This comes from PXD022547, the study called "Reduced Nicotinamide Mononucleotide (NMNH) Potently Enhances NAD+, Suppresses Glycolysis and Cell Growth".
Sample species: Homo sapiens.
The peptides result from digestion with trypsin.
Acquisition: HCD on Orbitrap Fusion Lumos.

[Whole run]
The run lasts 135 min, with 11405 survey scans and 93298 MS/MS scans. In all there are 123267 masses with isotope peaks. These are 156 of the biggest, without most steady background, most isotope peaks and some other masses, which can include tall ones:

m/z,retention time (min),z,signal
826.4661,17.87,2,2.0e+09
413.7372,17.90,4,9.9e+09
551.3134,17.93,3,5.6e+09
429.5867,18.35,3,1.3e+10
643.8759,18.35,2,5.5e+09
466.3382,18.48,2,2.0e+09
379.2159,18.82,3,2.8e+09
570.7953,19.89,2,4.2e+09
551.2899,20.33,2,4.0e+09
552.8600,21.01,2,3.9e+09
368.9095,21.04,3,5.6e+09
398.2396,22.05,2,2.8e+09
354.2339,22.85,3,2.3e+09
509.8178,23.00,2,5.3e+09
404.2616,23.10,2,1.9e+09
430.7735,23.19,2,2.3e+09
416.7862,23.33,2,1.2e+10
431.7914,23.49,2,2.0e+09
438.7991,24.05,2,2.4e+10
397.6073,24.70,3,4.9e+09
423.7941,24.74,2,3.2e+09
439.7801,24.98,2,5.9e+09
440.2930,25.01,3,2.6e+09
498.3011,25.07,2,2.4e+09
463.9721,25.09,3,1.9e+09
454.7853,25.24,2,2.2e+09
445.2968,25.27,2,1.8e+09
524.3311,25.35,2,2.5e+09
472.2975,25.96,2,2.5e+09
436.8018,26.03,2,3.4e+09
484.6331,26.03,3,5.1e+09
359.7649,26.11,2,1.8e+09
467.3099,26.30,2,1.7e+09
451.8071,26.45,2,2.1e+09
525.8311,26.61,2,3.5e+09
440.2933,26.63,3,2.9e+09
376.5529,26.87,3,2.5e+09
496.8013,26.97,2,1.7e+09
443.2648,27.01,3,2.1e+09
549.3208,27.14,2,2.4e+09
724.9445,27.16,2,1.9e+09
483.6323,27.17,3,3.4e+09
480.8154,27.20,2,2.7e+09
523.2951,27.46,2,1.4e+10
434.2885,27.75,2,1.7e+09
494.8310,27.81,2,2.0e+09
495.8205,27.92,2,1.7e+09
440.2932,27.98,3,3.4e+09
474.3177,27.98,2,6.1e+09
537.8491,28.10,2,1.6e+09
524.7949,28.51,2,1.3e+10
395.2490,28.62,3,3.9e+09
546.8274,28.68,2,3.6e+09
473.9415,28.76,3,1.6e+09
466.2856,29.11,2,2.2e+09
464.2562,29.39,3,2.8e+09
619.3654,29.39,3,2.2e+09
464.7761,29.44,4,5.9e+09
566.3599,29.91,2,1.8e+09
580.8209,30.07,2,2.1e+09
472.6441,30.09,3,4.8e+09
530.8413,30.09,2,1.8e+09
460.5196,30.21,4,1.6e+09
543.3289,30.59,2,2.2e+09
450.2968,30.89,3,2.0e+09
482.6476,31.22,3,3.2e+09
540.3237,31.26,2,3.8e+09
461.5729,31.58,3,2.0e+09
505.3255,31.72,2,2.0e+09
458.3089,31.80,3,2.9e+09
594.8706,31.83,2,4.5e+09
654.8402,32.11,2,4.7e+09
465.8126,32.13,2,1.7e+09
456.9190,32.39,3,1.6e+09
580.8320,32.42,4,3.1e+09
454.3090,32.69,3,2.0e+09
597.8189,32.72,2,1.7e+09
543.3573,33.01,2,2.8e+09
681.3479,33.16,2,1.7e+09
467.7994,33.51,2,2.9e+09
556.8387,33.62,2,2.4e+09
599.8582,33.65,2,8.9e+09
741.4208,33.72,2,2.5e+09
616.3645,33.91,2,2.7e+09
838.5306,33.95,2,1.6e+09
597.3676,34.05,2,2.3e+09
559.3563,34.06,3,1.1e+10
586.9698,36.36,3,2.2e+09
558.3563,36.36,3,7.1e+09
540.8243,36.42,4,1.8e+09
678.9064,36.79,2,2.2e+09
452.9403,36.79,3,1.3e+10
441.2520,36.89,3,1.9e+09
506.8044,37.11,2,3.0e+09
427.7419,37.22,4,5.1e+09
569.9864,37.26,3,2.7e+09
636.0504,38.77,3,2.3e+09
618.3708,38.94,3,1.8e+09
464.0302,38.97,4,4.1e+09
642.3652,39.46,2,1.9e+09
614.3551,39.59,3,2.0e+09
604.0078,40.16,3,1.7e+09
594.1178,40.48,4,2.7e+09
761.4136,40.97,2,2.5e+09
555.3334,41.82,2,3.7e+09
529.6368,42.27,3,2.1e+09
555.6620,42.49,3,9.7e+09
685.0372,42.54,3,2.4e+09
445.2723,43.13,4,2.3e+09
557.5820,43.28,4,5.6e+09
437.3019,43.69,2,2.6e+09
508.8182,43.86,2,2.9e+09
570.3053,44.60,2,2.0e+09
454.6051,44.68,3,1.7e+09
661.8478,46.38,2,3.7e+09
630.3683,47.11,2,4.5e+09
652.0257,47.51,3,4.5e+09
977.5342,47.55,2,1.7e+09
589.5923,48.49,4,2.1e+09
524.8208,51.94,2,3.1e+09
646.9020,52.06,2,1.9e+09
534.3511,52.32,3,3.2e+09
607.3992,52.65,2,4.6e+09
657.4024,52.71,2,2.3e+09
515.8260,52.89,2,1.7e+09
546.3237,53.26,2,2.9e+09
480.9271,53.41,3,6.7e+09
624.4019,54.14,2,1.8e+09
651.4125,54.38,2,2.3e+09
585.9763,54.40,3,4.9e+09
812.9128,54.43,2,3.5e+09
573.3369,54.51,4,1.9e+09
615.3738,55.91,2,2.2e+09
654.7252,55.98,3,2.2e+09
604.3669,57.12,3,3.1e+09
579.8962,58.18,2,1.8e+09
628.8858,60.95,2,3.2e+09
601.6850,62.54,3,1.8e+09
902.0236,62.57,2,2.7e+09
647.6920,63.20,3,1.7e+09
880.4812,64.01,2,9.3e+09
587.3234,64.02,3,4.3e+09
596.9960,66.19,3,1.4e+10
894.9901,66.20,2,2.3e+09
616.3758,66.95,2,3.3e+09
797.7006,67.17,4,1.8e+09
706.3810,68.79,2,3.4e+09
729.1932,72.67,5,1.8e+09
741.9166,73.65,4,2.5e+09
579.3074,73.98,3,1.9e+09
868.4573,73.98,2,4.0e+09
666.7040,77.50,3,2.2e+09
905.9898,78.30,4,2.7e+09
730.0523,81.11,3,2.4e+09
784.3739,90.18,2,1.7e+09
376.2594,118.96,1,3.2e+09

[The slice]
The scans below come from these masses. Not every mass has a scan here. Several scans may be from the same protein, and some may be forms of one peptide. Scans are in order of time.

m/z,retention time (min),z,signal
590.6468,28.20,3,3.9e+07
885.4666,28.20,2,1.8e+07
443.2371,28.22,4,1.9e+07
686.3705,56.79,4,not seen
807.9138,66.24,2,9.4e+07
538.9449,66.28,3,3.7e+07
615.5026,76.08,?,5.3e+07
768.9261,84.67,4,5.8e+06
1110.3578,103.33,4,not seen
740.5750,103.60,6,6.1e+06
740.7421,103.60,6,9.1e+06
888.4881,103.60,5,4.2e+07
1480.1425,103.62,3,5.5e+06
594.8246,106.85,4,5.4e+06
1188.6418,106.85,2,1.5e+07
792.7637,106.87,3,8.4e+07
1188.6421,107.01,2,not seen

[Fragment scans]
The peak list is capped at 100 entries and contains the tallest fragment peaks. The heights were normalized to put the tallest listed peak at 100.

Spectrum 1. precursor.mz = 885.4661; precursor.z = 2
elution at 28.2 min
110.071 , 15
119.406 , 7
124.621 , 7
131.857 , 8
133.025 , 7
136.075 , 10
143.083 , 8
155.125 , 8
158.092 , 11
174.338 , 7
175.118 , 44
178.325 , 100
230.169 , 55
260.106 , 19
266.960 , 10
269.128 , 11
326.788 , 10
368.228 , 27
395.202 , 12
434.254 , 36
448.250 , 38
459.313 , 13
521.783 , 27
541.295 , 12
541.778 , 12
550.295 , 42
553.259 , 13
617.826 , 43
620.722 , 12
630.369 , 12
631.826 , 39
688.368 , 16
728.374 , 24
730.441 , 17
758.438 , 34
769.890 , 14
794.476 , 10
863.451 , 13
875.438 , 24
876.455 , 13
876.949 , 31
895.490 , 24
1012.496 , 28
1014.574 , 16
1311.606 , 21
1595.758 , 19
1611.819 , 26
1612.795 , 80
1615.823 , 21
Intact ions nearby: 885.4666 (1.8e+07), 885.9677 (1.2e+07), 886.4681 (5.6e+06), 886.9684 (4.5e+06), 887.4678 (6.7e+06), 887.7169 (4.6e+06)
Assignments:
175.12  y1 +R
395.20  y3 +YG
728.37  y6 +GYL
875.44  y7 +F
1012.50  y8 +H
1311.61  y11 +GNQ
459.31  b2 +[TMT6plex]-KT
630.37  b4 +GN
758.44  b5 +Q
895.49  b6 +H
448.25  b6^2+
521.78  b7^2+ +F
550.30  b8^2+ +G
631.83  b9^2+ +Y
688.37  b10^2+ +L
769.89  b11^2+ +Y
158.09  y1-NH3
541.30  b8-H2O^2+
541.78  b8-NH3^2+
730.44  a5
876.46  prec-H2O^2+
876.95  prec-NH3^2+
110.07  H immonium
136.08  Y immonium
230.17  cleaved tag
Peptide matches:
- [TMT6plex]-KTGNQHFGYLYGR	probable, 95%
Protein: Nuclear protein localization protein 4 homolog (NPLOC4, Q8TAT6)

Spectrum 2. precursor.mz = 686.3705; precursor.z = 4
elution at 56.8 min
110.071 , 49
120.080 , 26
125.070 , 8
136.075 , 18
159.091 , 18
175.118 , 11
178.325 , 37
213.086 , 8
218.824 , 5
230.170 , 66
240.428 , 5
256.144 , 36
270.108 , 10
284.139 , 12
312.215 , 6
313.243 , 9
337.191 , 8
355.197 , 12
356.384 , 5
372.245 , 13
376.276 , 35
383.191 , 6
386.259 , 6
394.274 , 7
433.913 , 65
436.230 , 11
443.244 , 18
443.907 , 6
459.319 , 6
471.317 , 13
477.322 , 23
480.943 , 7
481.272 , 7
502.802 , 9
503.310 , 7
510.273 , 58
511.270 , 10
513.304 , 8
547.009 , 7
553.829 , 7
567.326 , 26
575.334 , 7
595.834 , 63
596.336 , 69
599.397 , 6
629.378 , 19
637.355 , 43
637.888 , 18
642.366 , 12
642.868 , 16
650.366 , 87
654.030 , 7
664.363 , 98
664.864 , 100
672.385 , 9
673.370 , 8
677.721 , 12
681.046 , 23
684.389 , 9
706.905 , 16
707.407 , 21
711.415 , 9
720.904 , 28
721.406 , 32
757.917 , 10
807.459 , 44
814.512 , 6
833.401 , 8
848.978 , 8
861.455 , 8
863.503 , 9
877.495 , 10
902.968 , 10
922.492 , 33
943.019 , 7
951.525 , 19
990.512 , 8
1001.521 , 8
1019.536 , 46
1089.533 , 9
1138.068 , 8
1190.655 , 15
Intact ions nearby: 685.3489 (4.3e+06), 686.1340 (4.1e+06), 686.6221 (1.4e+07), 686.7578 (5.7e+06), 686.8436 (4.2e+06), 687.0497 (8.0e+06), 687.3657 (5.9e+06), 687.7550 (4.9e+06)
Assignments:
376.28  y1 +K[TMT6plex]
477.32  y2 +T
637.36  y3 +C[Carbamidomethyl]
807.46  y5 +GI
922.49  y6 +N[Deamidated]
1019.54  y7 +P
510.27  y7^2+
394.27  b3^2+ +[TMT6plex]-IK[TMT6plex]S
502.80  b5^2+ +GC[Carbamidomethyl]
567.33  b6^2+ +E
1190.66  b7 +G
595.83  b7^2+
664.36  b8^2+ +H
443.24  b8^3+
720.90  b9^2+ +L
480.94  b9^3+
459.32  y2-H2O
1001.52  y7-H2O
270.11  internal-PN[Deamidated]G
383.19  internal-PN[Deamidated]GI
110.07  H immonium
159.09  W immonium
230.17  cleaved tag
596.34  b7^2+ isotope
664.86  b8^2+ isotope
721.41  b9^2+ isotope
Peptide matches:
- [TMT6plex]-IK[TMT6plex]SGC[Carbamidomethyl]EGHLPWPN[Deamidated]GIC[Carbamidomethyl]TK[TMT6plex]	probable, 90%
Protein: Nuclear protein localization protein 4 homolog (NPLOC4, Q8TAT6)

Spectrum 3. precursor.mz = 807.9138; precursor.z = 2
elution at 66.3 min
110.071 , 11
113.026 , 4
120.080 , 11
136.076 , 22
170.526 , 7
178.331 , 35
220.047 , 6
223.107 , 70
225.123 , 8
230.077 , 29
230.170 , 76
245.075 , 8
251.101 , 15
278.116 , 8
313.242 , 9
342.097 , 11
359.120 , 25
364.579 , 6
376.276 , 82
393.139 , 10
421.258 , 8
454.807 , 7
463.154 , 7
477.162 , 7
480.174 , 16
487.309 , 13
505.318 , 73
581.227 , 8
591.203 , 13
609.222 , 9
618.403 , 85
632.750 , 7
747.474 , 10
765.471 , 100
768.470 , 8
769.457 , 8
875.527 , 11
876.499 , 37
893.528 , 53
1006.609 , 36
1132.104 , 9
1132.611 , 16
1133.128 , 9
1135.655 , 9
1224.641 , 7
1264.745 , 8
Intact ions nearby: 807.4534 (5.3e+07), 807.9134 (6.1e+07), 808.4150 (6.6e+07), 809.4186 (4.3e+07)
Assignments:
376.28  y1 +K[TMT6plex]
505.32  y2 +E
618.40  y3 +L
765.47  y4 +F
893.53  y5 +Q
1006.61  y6 +L
1135.66  y7 +E
251.10  b2 +SY
480.17  b4 +ND
487.31  y2-H2O
876.50  y5-NH3
591.20  b5-H2O
223.11  a2
230.08  internal-ND
245.08  internal-DE
278.12  internal-YN
359.12  internal-NDE
393.14  internal-YND
120.08  F immonium
136.08  Y immonium
230.17  cleaved tag
Peptide matches:
- SYNDELQFLEK[TMT6plex]	confident, 99%
Protein: RNA-splicing ligase RtcB homolog (RTCB, Q9Y3I0)

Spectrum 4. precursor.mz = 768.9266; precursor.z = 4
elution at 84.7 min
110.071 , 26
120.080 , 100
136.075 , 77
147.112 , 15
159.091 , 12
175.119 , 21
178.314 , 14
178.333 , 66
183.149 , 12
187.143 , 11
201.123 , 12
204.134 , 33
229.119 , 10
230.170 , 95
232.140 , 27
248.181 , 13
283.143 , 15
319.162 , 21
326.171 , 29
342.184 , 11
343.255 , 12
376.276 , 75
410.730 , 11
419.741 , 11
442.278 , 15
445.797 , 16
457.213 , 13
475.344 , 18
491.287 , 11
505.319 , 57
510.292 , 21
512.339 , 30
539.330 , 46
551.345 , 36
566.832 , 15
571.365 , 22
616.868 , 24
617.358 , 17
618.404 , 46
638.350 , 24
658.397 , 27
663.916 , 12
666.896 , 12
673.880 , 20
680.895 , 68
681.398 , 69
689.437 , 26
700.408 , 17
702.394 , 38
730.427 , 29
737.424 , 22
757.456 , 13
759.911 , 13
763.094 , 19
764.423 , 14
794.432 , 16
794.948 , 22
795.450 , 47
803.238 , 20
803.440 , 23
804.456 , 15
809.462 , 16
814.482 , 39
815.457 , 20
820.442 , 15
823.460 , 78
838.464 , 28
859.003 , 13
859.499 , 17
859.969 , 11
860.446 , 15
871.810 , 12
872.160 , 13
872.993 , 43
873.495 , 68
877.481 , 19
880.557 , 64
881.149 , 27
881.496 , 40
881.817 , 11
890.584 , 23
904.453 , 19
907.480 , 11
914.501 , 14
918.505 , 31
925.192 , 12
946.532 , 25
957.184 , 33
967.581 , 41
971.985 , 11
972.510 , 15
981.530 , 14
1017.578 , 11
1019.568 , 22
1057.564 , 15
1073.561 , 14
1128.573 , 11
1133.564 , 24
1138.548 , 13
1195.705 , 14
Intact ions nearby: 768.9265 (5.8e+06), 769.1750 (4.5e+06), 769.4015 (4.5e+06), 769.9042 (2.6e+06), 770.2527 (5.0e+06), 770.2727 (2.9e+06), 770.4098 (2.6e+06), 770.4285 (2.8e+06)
Assignments:
376.28  y1 +K[TMT6plex]
505.32  y2 +E
618.40  y3 +L
689.44  y4 +A
804.46  y5 +D
918.51  y6 +N
1017.58  y7 +V
890.58  b4
445.80  b4^2+
551.35  b6^2+ +PN
616.87  b7^2+ +M
680.90  b8^2+ +Q
730.43  b9^2+ +V
794.95  b10^2+ +E
823.46  b11^2+ +G
872.99  b12^2+ +V
946.53  b13^2+ +F
764.42  prec-NH3^4+
120.08  F immonium
136.08  Y immonium
230.17  cleaved tag
681.40  b8^2+ isotope
795.45  b10^2+ isotope
873.50  b12^2+ isotope
Peptide matches:
- [TMT6plex]-K[TMT6plex]GFVPNMQVEGVFYVNDALEK[TMT6plex] with an M+1 precursor	confident, 99%
Protein: RNA-splicing ligase RtcB homolog (RTCB, Q9Y3I0)

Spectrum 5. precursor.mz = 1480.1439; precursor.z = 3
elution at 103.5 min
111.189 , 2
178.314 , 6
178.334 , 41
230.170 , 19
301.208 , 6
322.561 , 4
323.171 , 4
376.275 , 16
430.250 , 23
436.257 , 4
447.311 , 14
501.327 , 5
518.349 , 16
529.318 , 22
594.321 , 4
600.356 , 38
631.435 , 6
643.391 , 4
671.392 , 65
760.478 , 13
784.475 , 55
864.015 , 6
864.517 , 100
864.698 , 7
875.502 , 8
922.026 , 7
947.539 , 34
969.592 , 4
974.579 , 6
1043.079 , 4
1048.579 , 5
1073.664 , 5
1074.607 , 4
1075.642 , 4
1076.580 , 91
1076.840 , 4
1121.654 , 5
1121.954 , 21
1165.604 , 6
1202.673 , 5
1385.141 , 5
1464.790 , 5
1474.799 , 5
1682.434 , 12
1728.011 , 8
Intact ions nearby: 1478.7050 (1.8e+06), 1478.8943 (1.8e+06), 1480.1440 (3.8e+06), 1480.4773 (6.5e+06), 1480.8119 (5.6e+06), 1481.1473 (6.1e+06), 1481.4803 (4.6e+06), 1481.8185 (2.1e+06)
Assignments:
376.28  y1 +K[TMT6plex]
447.31  y2 +A
518.35  y3 +A
631.44  y4 +I
760.48  y5 +E
875.50  y6 +D
974.58  y7 +V
1202.67  y9 +EV
1728.01  y12 +PK[TMT6plex]A
864.52  y12^2+
922.03  y13^2+ +D
1043.08  y15^2+ +LE
301.21  b1 +[TMT6plex]-A
430.25  b2 +E
529.32  b3 +V
600.36  b4 +A
671.39  b5 +A
784.48  b6 +I
947.54  b7 +Y
1076.58  b8 +E
501.33  a3
1048.58  a8
323.17  internal-PPQ
436.26  internal-PPQI
594.32  internal-PPQIGT
230.17  cleaved tag
Peptide matches:
- [TMT6plex]-AEVAAIYEPPQIGTQNSLELLEDPK[TMT6plex]AEVVDEIAAK[TMT6plex]	confident, 99%
Protein: Nuclear protein localization protein 4 homolog (NPLOC4, Q8TAT6)

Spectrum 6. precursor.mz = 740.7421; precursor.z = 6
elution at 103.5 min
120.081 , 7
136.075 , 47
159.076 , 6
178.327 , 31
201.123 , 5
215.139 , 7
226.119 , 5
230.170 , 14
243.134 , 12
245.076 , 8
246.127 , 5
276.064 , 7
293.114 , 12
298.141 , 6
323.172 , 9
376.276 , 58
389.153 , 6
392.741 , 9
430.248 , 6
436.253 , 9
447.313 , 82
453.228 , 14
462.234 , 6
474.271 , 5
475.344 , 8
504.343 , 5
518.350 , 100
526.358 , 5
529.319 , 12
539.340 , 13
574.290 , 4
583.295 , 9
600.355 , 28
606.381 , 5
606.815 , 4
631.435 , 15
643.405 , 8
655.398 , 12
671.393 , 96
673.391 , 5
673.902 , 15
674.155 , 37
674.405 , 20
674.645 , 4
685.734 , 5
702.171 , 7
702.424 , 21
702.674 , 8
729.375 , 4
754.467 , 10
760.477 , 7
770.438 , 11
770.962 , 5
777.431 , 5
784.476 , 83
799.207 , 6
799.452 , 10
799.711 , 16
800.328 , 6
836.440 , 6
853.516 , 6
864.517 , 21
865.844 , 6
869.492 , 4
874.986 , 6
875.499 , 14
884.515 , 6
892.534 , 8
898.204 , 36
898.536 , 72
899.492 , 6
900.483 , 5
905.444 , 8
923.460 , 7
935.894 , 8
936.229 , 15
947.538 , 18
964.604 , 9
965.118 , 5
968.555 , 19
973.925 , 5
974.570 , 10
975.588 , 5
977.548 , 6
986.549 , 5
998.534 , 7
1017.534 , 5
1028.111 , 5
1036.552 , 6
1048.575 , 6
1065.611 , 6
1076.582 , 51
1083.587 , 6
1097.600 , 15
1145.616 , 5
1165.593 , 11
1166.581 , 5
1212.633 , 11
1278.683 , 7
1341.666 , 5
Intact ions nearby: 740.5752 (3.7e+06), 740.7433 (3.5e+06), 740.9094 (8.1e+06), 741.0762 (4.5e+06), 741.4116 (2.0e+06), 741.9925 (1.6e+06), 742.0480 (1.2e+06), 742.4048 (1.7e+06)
Assignments:
376.28  y1 +K[TMT6plex]
447.31  y2 +A
518.35  y3 +A
631.44  y4 +I
760.48  y5 +E
875.50  y6 +D
974.57  y7 +V
864.52  y12^2+
986.55  y14^2+ +ED
430.25  b2 +[TMT6plex]-AE
529.32  b3 +V
600.36  b4 +A
671.39  b5 +A
784.48  b6 +I
947.54  b7 +Y
1076.58  b8 +E
977.55  y14-H2O^2+
159.08  internal-GT
201.12  internal-SL
215.14  internal-LE-CO
226.12  internal-PQ
243.13  internal-LE
245.08  internal-ED
293.11  internal-YE
323.17  internal-PPQ
436.25  internal-PPQI
526.36  internal-PK[TMT6plex]A
655.40  internal-PK[TMT6plex]AE
754.47  internal-PK[TMT6plex]AEV
136.08  Y immonium
230.17  cleaved tag
Peptide matches:
- [TMT6plex]-AEVAAIYEPPQIGTQNSLELLEDPK[TMT6plex]AEVVDEIAAK[TMT6plex] with an M+1 precursor	probable, 85%
Protein: Nuclear protein localization protein 4 homolog (NPLOC4, Q8TAT6)

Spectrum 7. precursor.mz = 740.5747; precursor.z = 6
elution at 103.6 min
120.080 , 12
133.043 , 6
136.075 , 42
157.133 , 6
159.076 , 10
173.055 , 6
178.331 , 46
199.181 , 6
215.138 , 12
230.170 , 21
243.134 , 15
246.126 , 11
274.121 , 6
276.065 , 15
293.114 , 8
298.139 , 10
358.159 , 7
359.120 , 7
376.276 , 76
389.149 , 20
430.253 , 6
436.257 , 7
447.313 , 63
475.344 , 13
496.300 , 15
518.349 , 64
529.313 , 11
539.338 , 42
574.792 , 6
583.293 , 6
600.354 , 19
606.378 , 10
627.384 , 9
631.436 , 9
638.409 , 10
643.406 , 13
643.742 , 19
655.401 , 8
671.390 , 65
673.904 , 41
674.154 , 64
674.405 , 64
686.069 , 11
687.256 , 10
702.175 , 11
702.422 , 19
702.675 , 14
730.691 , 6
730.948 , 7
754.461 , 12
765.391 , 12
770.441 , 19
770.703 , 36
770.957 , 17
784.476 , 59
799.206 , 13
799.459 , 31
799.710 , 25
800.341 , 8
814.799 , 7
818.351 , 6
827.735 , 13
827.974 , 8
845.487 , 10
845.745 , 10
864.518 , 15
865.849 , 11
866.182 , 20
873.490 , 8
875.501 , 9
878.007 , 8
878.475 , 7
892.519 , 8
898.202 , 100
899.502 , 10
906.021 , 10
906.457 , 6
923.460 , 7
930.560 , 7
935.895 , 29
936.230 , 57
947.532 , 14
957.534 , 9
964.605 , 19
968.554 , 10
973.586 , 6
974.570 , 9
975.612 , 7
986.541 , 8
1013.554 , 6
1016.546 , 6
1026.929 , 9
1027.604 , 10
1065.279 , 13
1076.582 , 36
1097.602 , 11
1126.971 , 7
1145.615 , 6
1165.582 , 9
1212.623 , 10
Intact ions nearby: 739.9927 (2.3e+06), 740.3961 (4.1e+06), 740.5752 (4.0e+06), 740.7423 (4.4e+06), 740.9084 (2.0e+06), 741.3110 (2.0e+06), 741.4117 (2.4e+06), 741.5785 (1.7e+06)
Same neutral mass as scan 5, in a different charge state and at about the same time. Recurring here: that scan's b8, y1, y2, y3, y4, y6, y7 and y12^2+.
Assignments:
376.28  y1 +K[TMT6plex]
447.31  y2 +A
518.35  y3 +A
631.44  y4 +I
875.50  y6 +DE
974.57  y7 +V
864.52  y12^2+
957.53  y22^3+
430.25  b2 +[TMT6plex]-AE
529.31  b3 +V
600.35  b4 +A
671.39  b5 +A
784.48  b6 +I
947.53  b7 +Y
1076.58  b8 +E
358.16  internal-LED
436.26  internal-PPQI
655.40  internal-PK[TMT6plex]AE
754.46  internal-PK[TMT6plex]AEV
136.08  Y immonium
230.17  cleaved tag
Peptide matches:
- [TMT6plex]-AEVAAIYEPPQIGTQNSLELLEDPK[TMT6plex]AEVVDEIAAK[TMT6plex]	probable, 90%
Protein: Nuclear protein localization protein 4 homolog (NPLOC4, Q8TAT6)

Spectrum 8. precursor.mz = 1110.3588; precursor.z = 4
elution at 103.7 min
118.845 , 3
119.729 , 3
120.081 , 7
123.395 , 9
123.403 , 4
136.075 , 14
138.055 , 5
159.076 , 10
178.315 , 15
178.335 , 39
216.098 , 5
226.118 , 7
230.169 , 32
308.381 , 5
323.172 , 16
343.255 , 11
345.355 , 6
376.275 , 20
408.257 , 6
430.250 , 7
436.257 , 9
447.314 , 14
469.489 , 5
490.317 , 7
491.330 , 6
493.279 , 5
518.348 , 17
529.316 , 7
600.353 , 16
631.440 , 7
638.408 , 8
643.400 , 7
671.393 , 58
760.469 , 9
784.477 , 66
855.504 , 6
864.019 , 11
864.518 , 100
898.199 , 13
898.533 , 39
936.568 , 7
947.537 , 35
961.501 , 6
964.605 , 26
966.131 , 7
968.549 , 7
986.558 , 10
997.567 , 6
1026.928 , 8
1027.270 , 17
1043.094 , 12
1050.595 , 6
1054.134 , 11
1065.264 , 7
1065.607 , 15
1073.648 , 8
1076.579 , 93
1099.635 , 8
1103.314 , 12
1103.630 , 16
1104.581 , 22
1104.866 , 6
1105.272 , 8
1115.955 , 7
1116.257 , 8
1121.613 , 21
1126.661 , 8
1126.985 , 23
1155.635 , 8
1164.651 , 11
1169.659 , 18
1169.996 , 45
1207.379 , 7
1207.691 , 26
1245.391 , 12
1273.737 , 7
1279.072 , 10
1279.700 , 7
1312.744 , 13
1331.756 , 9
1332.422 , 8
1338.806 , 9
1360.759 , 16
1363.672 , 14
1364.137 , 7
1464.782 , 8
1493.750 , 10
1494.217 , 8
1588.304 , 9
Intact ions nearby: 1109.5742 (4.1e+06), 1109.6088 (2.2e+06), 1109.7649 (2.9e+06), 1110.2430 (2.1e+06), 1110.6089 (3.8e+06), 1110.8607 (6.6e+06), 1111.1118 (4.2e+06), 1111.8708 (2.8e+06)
Same neutral mass as scan 7, at another charge and at about the same time. Recurring here: scan 7's b6, b7, b8, y1, y2, y3, y4 and y12^2+.
Assignments:
376.28  y1 +K[TMT6plex]
447.31  y2 +A
518.35  y3 +A
631.44  y4 +I
760.47  y5 +E
1073.65  y8 +VVD
1273.74  y10 +AE
864.52  y12^2+ +PK[TMT6plex]
986.56  y14^2+ +ED
1043.09  y15^2+ +L
1099.64  y16^2+ +L
1121.61  y27^3+
430.25  b2 +[TMT6plex]-AE
529.32  b3 +V
600.35  b4 +A
671.39  b5 +A
784.48  b6 +I
947.54  b7 +Y
1076.58  b8 +E
855.50  y12-H2O^2+
1155.64  b9-H2O
643.40  a5
159.08  internal-GT
226.12  internal-PQ
323.17  internal-PPQ
436.26  internal-PPQI
493.28  internal-PPQIG
136.08  Y immonium
230.17  cleaved tag
Peptide matches:
- [TMT6plex]-AEVAAIYEPPQIGTQNSLELLEDPK[TMT6plex]AEVVDEIAAK[TMT6plex]	confident, 99%
Protein: Nuclear protein localization protein 4 homolog (NPLOC4, Q8TAT6)

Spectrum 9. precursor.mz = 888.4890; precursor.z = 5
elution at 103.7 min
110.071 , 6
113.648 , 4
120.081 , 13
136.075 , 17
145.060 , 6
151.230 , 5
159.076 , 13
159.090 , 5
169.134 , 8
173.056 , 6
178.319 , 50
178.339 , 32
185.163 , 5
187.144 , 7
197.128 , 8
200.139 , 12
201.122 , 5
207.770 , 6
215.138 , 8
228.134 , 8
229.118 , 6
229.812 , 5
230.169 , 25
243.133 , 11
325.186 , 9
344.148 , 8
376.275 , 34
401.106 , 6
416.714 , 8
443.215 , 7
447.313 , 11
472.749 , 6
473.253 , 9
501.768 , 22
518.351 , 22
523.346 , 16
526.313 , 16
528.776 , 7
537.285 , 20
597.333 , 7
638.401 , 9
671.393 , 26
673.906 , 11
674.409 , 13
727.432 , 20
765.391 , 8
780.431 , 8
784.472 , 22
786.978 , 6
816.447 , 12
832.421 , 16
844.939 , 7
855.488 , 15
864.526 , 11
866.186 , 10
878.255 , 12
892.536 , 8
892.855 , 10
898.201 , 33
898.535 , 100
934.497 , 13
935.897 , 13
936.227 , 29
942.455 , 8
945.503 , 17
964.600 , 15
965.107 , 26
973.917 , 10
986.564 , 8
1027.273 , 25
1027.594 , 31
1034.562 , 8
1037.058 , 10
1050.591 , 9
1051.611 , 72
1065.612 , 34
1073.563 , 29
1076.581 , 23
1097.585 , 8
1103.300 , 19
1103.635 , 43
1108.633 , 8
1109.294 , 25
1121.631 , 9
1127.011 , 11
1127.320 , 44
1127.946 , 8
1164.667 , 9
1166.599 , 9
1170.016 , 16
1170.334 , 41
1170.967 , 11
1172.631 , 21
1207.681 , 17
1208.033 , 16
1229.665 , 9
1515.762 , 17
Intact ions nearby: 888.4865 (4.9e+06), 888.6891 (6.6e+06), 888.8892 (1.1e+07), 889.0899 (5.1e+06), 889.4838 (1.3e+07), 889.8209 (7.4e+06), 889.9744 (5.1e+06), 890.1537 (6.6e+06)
Same neutral mass as scan 5, at another charge and at about the same time. The peaks in common include scan 5's b5, b6, b8, y1, y2, y3 and y12^2+.
Assignments:
376.28  y1 +K[TMT6plex]
447.31  y2 +A
518.35  y3 +A
864.53  y12^2+
986.56  y14^2+ +ED
1121.63  y27^3+
671.39  b5
784.47  b6 +I
1076.58  b8 +YE
136.08  Y immonium
230.17  cleaved tag
Peptide matches:
- [TMT6plex]-AEVAAIYEPPQIGTQNSLELLEDPK[TMT6plex]AEVVDEIAAK[TMT6plex]	possible, 60%
Protein: Nuclear protein localization protein 4 homolog (NPLOC4, Q8TAT6), if the peptide is right

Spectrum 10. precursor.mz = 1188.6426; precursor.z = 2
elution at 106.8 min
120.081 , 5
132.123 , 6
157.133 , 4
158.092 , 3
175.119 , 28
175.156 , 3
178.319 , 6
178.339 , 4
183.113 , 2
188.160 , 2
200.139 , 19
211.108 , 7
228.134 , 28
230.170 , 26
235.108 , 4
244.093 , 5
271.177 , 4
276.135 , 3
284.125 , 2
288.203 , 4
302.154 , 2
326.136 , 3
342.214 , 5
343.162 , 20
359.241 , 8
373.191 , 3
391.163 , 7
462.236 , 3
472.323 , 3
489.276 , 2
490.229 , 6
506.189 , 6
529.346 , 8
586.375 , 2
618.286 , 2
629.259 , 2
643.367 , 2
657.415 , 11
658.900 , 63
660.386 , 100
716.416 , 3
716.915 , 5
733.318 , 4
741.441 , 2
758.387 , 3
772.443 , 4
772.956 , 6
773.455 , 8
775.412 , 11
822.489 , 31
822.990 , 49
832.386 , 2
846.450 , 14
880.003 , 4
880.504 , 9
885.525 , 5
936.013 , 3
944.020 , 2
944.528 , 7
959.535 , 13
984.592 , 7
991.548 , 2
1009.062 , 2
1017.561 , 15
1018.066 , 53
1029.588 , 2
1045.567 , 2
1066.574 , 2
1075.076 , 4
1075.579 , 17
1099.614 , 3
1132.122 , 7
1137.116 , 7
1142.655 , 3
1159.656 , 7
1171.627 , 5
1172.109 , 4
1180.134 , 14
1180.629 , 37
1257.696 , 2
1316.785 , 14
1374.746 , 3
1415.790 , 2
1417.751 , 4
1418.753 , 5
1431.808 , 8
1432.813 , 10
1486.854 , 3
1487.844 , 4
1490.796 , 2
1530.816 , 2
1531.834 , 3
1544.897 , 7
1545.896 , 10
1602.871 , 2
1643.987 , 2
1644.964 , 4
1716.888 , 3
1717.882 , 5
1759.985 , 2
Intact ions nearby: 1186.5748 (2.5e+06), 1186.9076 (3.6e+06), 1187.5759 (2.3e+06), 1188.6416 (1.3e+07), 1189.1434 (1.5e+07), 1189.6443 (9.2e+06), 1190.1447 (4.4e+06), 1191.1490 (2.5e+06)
Assignments:
175.12  y1 +R
288.20  y2 +I
359.24  y3 +A
472.32  y4 +I
529.35  y5 +G
660.39  y6 +M
775.41  y7 +D
846.45  y8 +A
959.54  y9 +L
1316.79  y10 +K[TMT6plex]
658.90  y10^2+
1431.81  y11 +D
716.42  y11^2+
1544.90  y12 +L
772.96  y12^2+
1643.99  y13 +V
822.49  y13^2+
880.00  y14^2+ +D
944.02  y15^2+ +Q
1017.56  y16^2+ +F
1075.08  y17^2+ +D
228.13  b2 +NL
343.16  b3 +D
490.23  b4 +F
618.29  b5 +Q
733.32  b6 +D
832.39  b7 +V
1417.75  b10 +LDK[TMT6plex]
1530.82  b11 +L
1716.89  b13 +AD
158.09  y1-NH3
271.18  y2-NH3
342.21  y3-NH3
643.37  y6-NH3
758.39  y7-NH3
1009.06  y16-NH3^2+
1066.57  y17-NH3^2+
211.11  b2-NH3
326.14  b3-NH3
200.14  a2
462.24  a4
1180.13  prec-NH3^2+
244.09  internal-QD
276.14  internal-FQ
302.15  internal-MGI
373.19  internal-MGIA
391.16  internal-DFQ
506.19  internal-DFQD
586.38  internal-LDK[TMT6plex]
657.42  internal-DK[TMT6plex]LA
120.08  F immonium
230.17  cleaved tag
773.46  y12^2+ isotope
822.99  y13^2+ isotope
1180.63  prec-NH3^2+ isotope
1418.75  b10 isotope
1432.81  y11 isotope
1545.90  y12 isotope
1717.88  b13 isotope
Peptide matches:
- NLDFQDVLDK[TMT6plex]LADMGIAIR	confident, 99%
Protein: RNA-splicing ligase RtcB homolog (RTCB, Q9Y3I0)

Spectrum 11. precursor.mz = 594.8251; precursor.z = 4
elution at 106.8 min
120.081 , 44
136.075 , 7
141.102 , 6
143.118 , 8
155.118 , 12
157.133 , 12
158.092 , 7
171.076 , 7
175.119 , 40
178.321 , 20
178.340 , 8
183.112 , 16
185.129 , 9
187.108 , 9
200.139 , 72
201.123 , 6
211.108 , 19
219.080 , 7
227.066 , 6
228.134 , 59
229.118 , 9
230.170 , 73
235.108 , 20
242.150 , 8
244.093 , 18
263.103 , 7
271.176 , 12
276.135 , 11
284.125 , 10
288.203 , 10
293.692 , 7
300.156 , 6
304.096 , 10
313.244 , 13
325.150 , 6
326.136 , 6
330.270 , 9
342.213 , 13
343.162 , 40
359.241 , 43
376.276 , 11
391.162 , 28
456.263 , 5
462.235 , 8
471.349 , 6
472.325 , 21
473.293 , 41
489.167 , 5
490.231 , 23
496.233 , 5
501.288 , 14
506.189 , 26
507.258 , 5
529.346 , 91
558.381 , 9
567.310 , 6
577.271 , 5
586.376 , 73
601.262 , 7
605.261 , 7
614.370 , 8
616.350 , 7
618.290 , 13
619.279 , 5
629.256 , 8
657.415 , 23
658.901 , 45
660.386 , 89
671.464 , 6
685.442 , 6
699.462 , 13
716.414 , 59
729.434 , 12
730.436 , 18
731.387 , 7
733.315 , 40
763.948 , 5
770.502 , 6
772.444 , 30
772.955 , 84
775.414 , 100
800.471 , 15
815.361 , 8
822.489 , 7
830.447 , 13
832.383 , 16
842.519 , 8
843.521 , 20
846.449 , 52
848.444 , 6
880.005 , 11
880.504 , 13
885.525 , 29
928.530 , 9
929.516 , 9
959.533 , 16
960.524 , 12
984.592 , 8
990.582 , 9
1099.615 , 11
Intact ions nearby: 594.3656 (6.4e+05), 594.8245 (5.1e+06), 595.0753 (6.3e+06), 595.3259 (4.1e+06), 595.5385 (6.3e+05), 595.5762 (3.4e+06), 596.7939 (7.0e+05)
Same neutral mass as scan 10, in a different charge state and at about the same time. The peaks in common include scan 10's y7, y8, y9, y10^2+, y11^2+, y12^2+, y13^2+ and y14^2+.
Assignments:
175.12  y1 +R
288.20  y2 +I
359.24  y3 +A
472.33  y4 +I
529.35  y5 +G
660.39  y6 +M
775.41  y7 +D
846.45  y8 +A
959.53  y9 +L
658.90  y10^2+ +K[TMT6plex]
716.41  y11^2+ +D
772.96  y12^2+ +L
822.49  y13^2+ +V
880.01  y14^2+ +D
228.13  b2 +NL
343.16  b3 +D
490.23  b4 +F
618.29  b5 +Q
733.32  b6 +D
832.38  b7 +V
158.09  y1-NH3
271.18  y2-NH3
342.21  y3-NH3
763.95  y12-H2O^2+
211.11  b2-NH3
325.15  b3-H2O
326.14  b3-NH3
601.26  b5-NH3
815.36  b7-NH3
200.14  a2
462.24  a4
157.13  internal-LA-CO
185.13  internal-LA
201.12  internal-LD-CO
229.12  internal-LD
235.11  internal-DF-CO
242.15  internal-GIA
244.09  internal-QD
263.10  internal-DF
276.14  internal-FQ
300.16  internal-LAD
304.10  internal-DMG
391.16  internal-DFQ
471.35  internal-K[TMT6plex]L
473.29  internal-DK[TMT6plex]
506.19  internal-DFQD
586.38  internal-LDK[TMT6plex]
657.42  internal-DK[TMT6plex]LA
685.44  internal-VLDK[TMT6plex]
699.46  internal-LDK[TMT6plex]L
120.08  F immonium
230.17  cleaved tag
880.50  y14^2+ isotope
Peptide matches:
- NLDFQDVLDK[TMT6plex]LADMGIAIR	confident, 99%
Protein: RNA-splicing ligase RtcB homolog (RTCB, Q9Y3I0)

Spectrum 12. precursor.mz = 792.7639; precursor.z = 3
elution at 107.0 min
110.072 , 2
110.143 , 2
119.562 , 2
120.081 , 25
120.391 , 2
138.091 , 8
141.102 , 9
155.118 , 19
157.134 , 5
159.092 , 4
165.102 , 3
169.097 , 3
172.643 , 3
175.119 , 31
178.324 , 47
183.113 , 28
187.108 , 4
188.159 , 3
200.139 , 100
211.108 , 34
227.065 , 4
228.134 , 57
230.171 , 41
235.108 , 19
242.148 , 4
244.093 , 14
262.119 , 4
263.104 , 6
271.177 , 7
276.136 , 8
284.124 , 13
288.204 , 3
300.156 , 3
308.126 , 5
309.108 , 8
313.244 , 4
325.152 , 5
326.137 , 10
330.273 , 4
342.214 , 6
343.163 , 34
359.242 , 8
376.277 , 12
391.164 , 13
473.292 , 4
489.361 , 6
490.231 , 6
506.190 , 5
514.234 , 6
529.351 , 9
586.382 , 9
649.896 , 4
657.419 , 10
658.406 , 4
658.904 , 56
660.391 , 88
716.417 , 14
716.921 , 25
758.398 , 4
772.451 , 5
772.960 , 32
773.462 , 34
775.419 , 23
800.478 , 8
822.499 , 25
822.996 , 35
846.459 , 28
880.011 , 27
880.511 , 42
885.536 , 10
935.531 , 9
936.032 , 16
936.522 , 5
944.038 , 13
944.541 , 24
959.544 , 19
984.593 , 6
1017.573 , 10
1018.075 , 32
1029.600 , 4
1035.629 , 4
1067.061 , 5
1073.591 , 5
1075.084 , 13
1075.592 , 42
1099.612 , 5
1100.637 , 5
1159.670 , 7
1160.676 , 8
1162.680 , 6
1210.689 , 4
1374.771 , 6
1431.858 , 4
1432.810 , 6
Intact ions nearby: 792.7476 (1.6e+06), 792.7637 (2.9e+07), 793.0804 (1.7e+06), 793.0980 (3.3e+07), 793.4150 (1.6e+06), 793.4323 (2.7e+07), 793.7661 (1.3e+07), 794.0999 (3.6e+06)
The same neutral mass as scan 10, in a different charge state and at about the same time. Shared peaks include scan 10's y10^2+, y11^2+, y12^2+, y13^2+, y14^2+, y15^2+, y16^2+ and y17^2+.
Assignments:
175.12  y1 +R
288.20  y2 +I
359.24  y3 +A
529.35  y5 +GI
660.39  y6 +M
775.42  y7 +D
846.46  y8 +A
959.54  y9 +L
658.90  y10^2+ +K[TMT6plex]
716.42  y11^2+ +D
772.96  y12^2+ +L
822.50  y13^2+ +V
880.01  y14^2+ +D
944.04  y15^2+ +Q
1017.57  y16^2+ +F
1075.08  y17^2+ +D
228.13  b2 +NL
343.16  b3 +D
490.23  b4 +F
271.18  y2-NH3
342.21  y3-NH3
758.40  y7-NH3
649.90  y10-H2O^2+
935.53  y15-NH3^2+
211.11  b2-NH3
325.15  b3-H2O
326.14  b3-NH3
200.14  a2
235.11  internal-DF-CO
244.09  internal-QD
263.10  internal-DF
276.14  internal-FQ
300.16  internal-LAD
391.16  internal-DFQ
473.29  internal-DK[TMT6plex]
506.19  internal-DFQD
586.38  internal-LDK[TMT6plex]
657.42  internal-DK[TMT6plex]LA
120.08  F immonium
230.17  cleaved tag
773.46  y12^2+ isotope
823.00  y13^2+ isotope
880.51  y14^2+ isotope
936.03  y15-NH3^2+ isotope
944.54  y15^2+ isotope
Peptide matches:
- NLDFQDVLDK[TMT6plex]LADMGIAIR	confident, 99%
Protein: RNA-splicing ligase RtcB homolog (RTCB, Q9Y3I0)

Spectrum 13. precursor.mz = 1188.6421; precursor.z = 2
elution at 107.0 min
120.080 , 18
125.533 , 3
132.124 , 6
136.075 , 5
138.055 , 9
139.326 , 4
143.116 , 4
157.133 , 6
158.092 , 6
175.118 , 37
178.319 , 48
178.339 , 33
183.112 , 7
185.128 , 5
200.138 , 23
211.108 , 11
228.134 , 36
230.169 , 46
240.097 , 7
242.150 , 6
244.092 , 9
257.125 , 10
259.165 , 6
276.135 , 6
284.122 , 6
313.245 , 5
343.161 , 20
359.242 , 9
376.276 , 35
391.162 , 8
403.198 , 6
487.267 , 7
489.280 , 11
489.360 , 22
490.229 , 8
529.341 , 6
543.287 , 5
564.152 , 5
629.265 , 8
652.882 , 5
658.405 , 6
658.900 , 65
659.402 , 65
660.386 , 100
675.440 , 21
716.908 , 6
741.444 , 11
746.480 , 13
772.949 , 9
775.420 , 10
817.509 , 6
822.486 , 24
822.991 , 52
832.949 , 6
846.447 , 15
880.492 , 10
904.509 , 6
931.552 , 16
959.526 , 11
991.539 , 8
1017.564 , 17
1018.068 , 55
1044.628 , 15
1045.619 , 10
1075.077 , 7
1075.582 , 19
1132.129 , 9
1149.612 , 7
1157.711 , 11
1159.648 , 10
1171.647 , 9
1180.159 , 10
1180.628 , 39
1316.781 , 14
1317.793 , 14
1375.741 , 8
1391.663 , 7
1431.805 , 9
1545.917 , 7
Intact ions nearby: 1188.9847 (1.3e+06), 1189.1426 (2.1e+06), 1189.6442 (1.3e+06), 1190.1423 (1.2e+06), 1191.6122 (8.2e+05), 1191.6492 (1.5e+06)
Same neutral mass as scan 12, in a different charge state and at about the same time. Recurring here: scan 12's y7, y8, y9, y10^2+, y12^2+, y13^2+, y16^2+ and y17^2+.
Assignments:
175.12  y1 +R
359.24  y3 +AI
529.34  y5 +GI
660.39  y6 +M
775.42  y7 +D
846.45  y8 +A
959.53  y9 +L
1316.78  y10 +K[TMT6plex]
658.90  y10^2+
1431.81  y11 +D
772.95  y12^2+ +L
822.49  y13^2+ +V
1017.56  y16^2+ +FQD
1075.08  y17^2+ +D
228.13  b2 +NL
343.16  b3 +D
490.23  b4 +F
158.09  y1-NH3
211.11  b2-NH3
200.14  a2
242.15  internal-GIA
391.16  internal-DFQ
120.08  F immonium
230.17  cleaved tag
659.40  y10^2+ isotope
1317.79  y10 isotope
Peptide matches:
- NLDFQDVLDK[TMT6plex]LADMGIAIR	confident, 99%
Protein: RNA-splicing ligase RtcB homolog (RTCB, Q9Y3I0)

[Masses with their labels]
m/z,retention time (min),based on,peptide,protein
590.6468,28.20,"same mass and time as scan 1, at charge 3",[TMT6plex]-KTGNQHFGYLYGR,NPLOC4
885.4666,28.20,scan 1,[TMT6plex]-KTGNQHFGYLYGR,NPLOC4
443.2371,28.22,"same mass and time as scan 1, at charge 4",[TMT6plex]-KTGNQHFGYLYGR,NPLOC4
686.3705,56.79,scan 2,[TMT6plex]-IK[TMT6plex]SGC[Carbamidomethyl]EGHLPWPN[Deamidated]GIC[Carbamidomethyl]TK[TMT6plex],NPLOC4
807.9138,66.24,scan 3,SYNDELQFLEK[TMT6plex],RTCB
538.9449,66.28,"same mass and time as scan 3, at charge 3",SYNDELQFLEK[TMT6plex],RTCB
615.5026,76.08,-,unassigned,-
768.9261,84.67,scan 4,[TMT6plex]-K[TMT6plex]GFVPNMQVEGVFYVNDALEK[TMT6plex] with an M+1 precursor,RTCB
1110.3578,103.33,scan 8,[TMT6plex]-AEVAAIYEPPQIGTQNSLELLEDPK[TMT6plex]AEVVDEIAAK[TMT6plex],NPLOC4
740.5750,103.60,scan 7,[TMT6plex]-AEVAAIYEPPQIGTQNSLELLEDPK[TMT6plex]AEVVDEIAAK[TMT6plex],NPLOC4
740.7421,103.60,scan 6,[TMT6plex]-AEVAAIYEPPQIGTQNSLELLEDPK[TMT6plex]AEVVDEIAAK[TMT6plex] with an M+1 precursor,NPLOC4
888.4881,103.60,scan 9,[TMT6plex]-AEVAAIYEPPQIGTQNSLELLEDPK[TMT6plex]AEVVDEIAAK[TMT6plex] (uncertain),"NPLOC4, if the peptide is right"
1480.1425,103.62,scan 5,[TMT6plex]-AEVAAIYEPPQIGTQNSLELLEDPK[TMT6plex]AEVVDEIAAK[TMT6plex],NPLOC4
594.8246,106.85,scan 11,NLDFQDVLDK[TMT6plex]LADMGIAIR,RTCB
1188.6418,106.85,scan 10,NLDFQDVLDK[TMT6plex]LADMGIAIR,RTCB
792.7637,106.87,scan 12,NLDFQDVLDK[TMT6plex]LADMGIAIR,RTCB
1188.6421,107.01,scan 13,NLDFQDVLDK[TMT6plex]LADMGIAIR,RTCB

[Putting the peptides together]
- Scans 1, 2, 5, 6, 7 and 8: 3 peptides of Nuclear protein localization protein 4 homolog (NPLOC4, Q8TAT6). These scans cover residues 190-207, 243-255 and 268-302 of its 608 residues. Scan 9 may belong here too.
- Scans 3, 4, 10, 11, 12 and 13: 3 peptides of RNA-splicing ligase RtcB homolog (RTCB, Q9Y3I0). These scans cover residues 4-14, 24-44 and 442-460 of its 505 residues.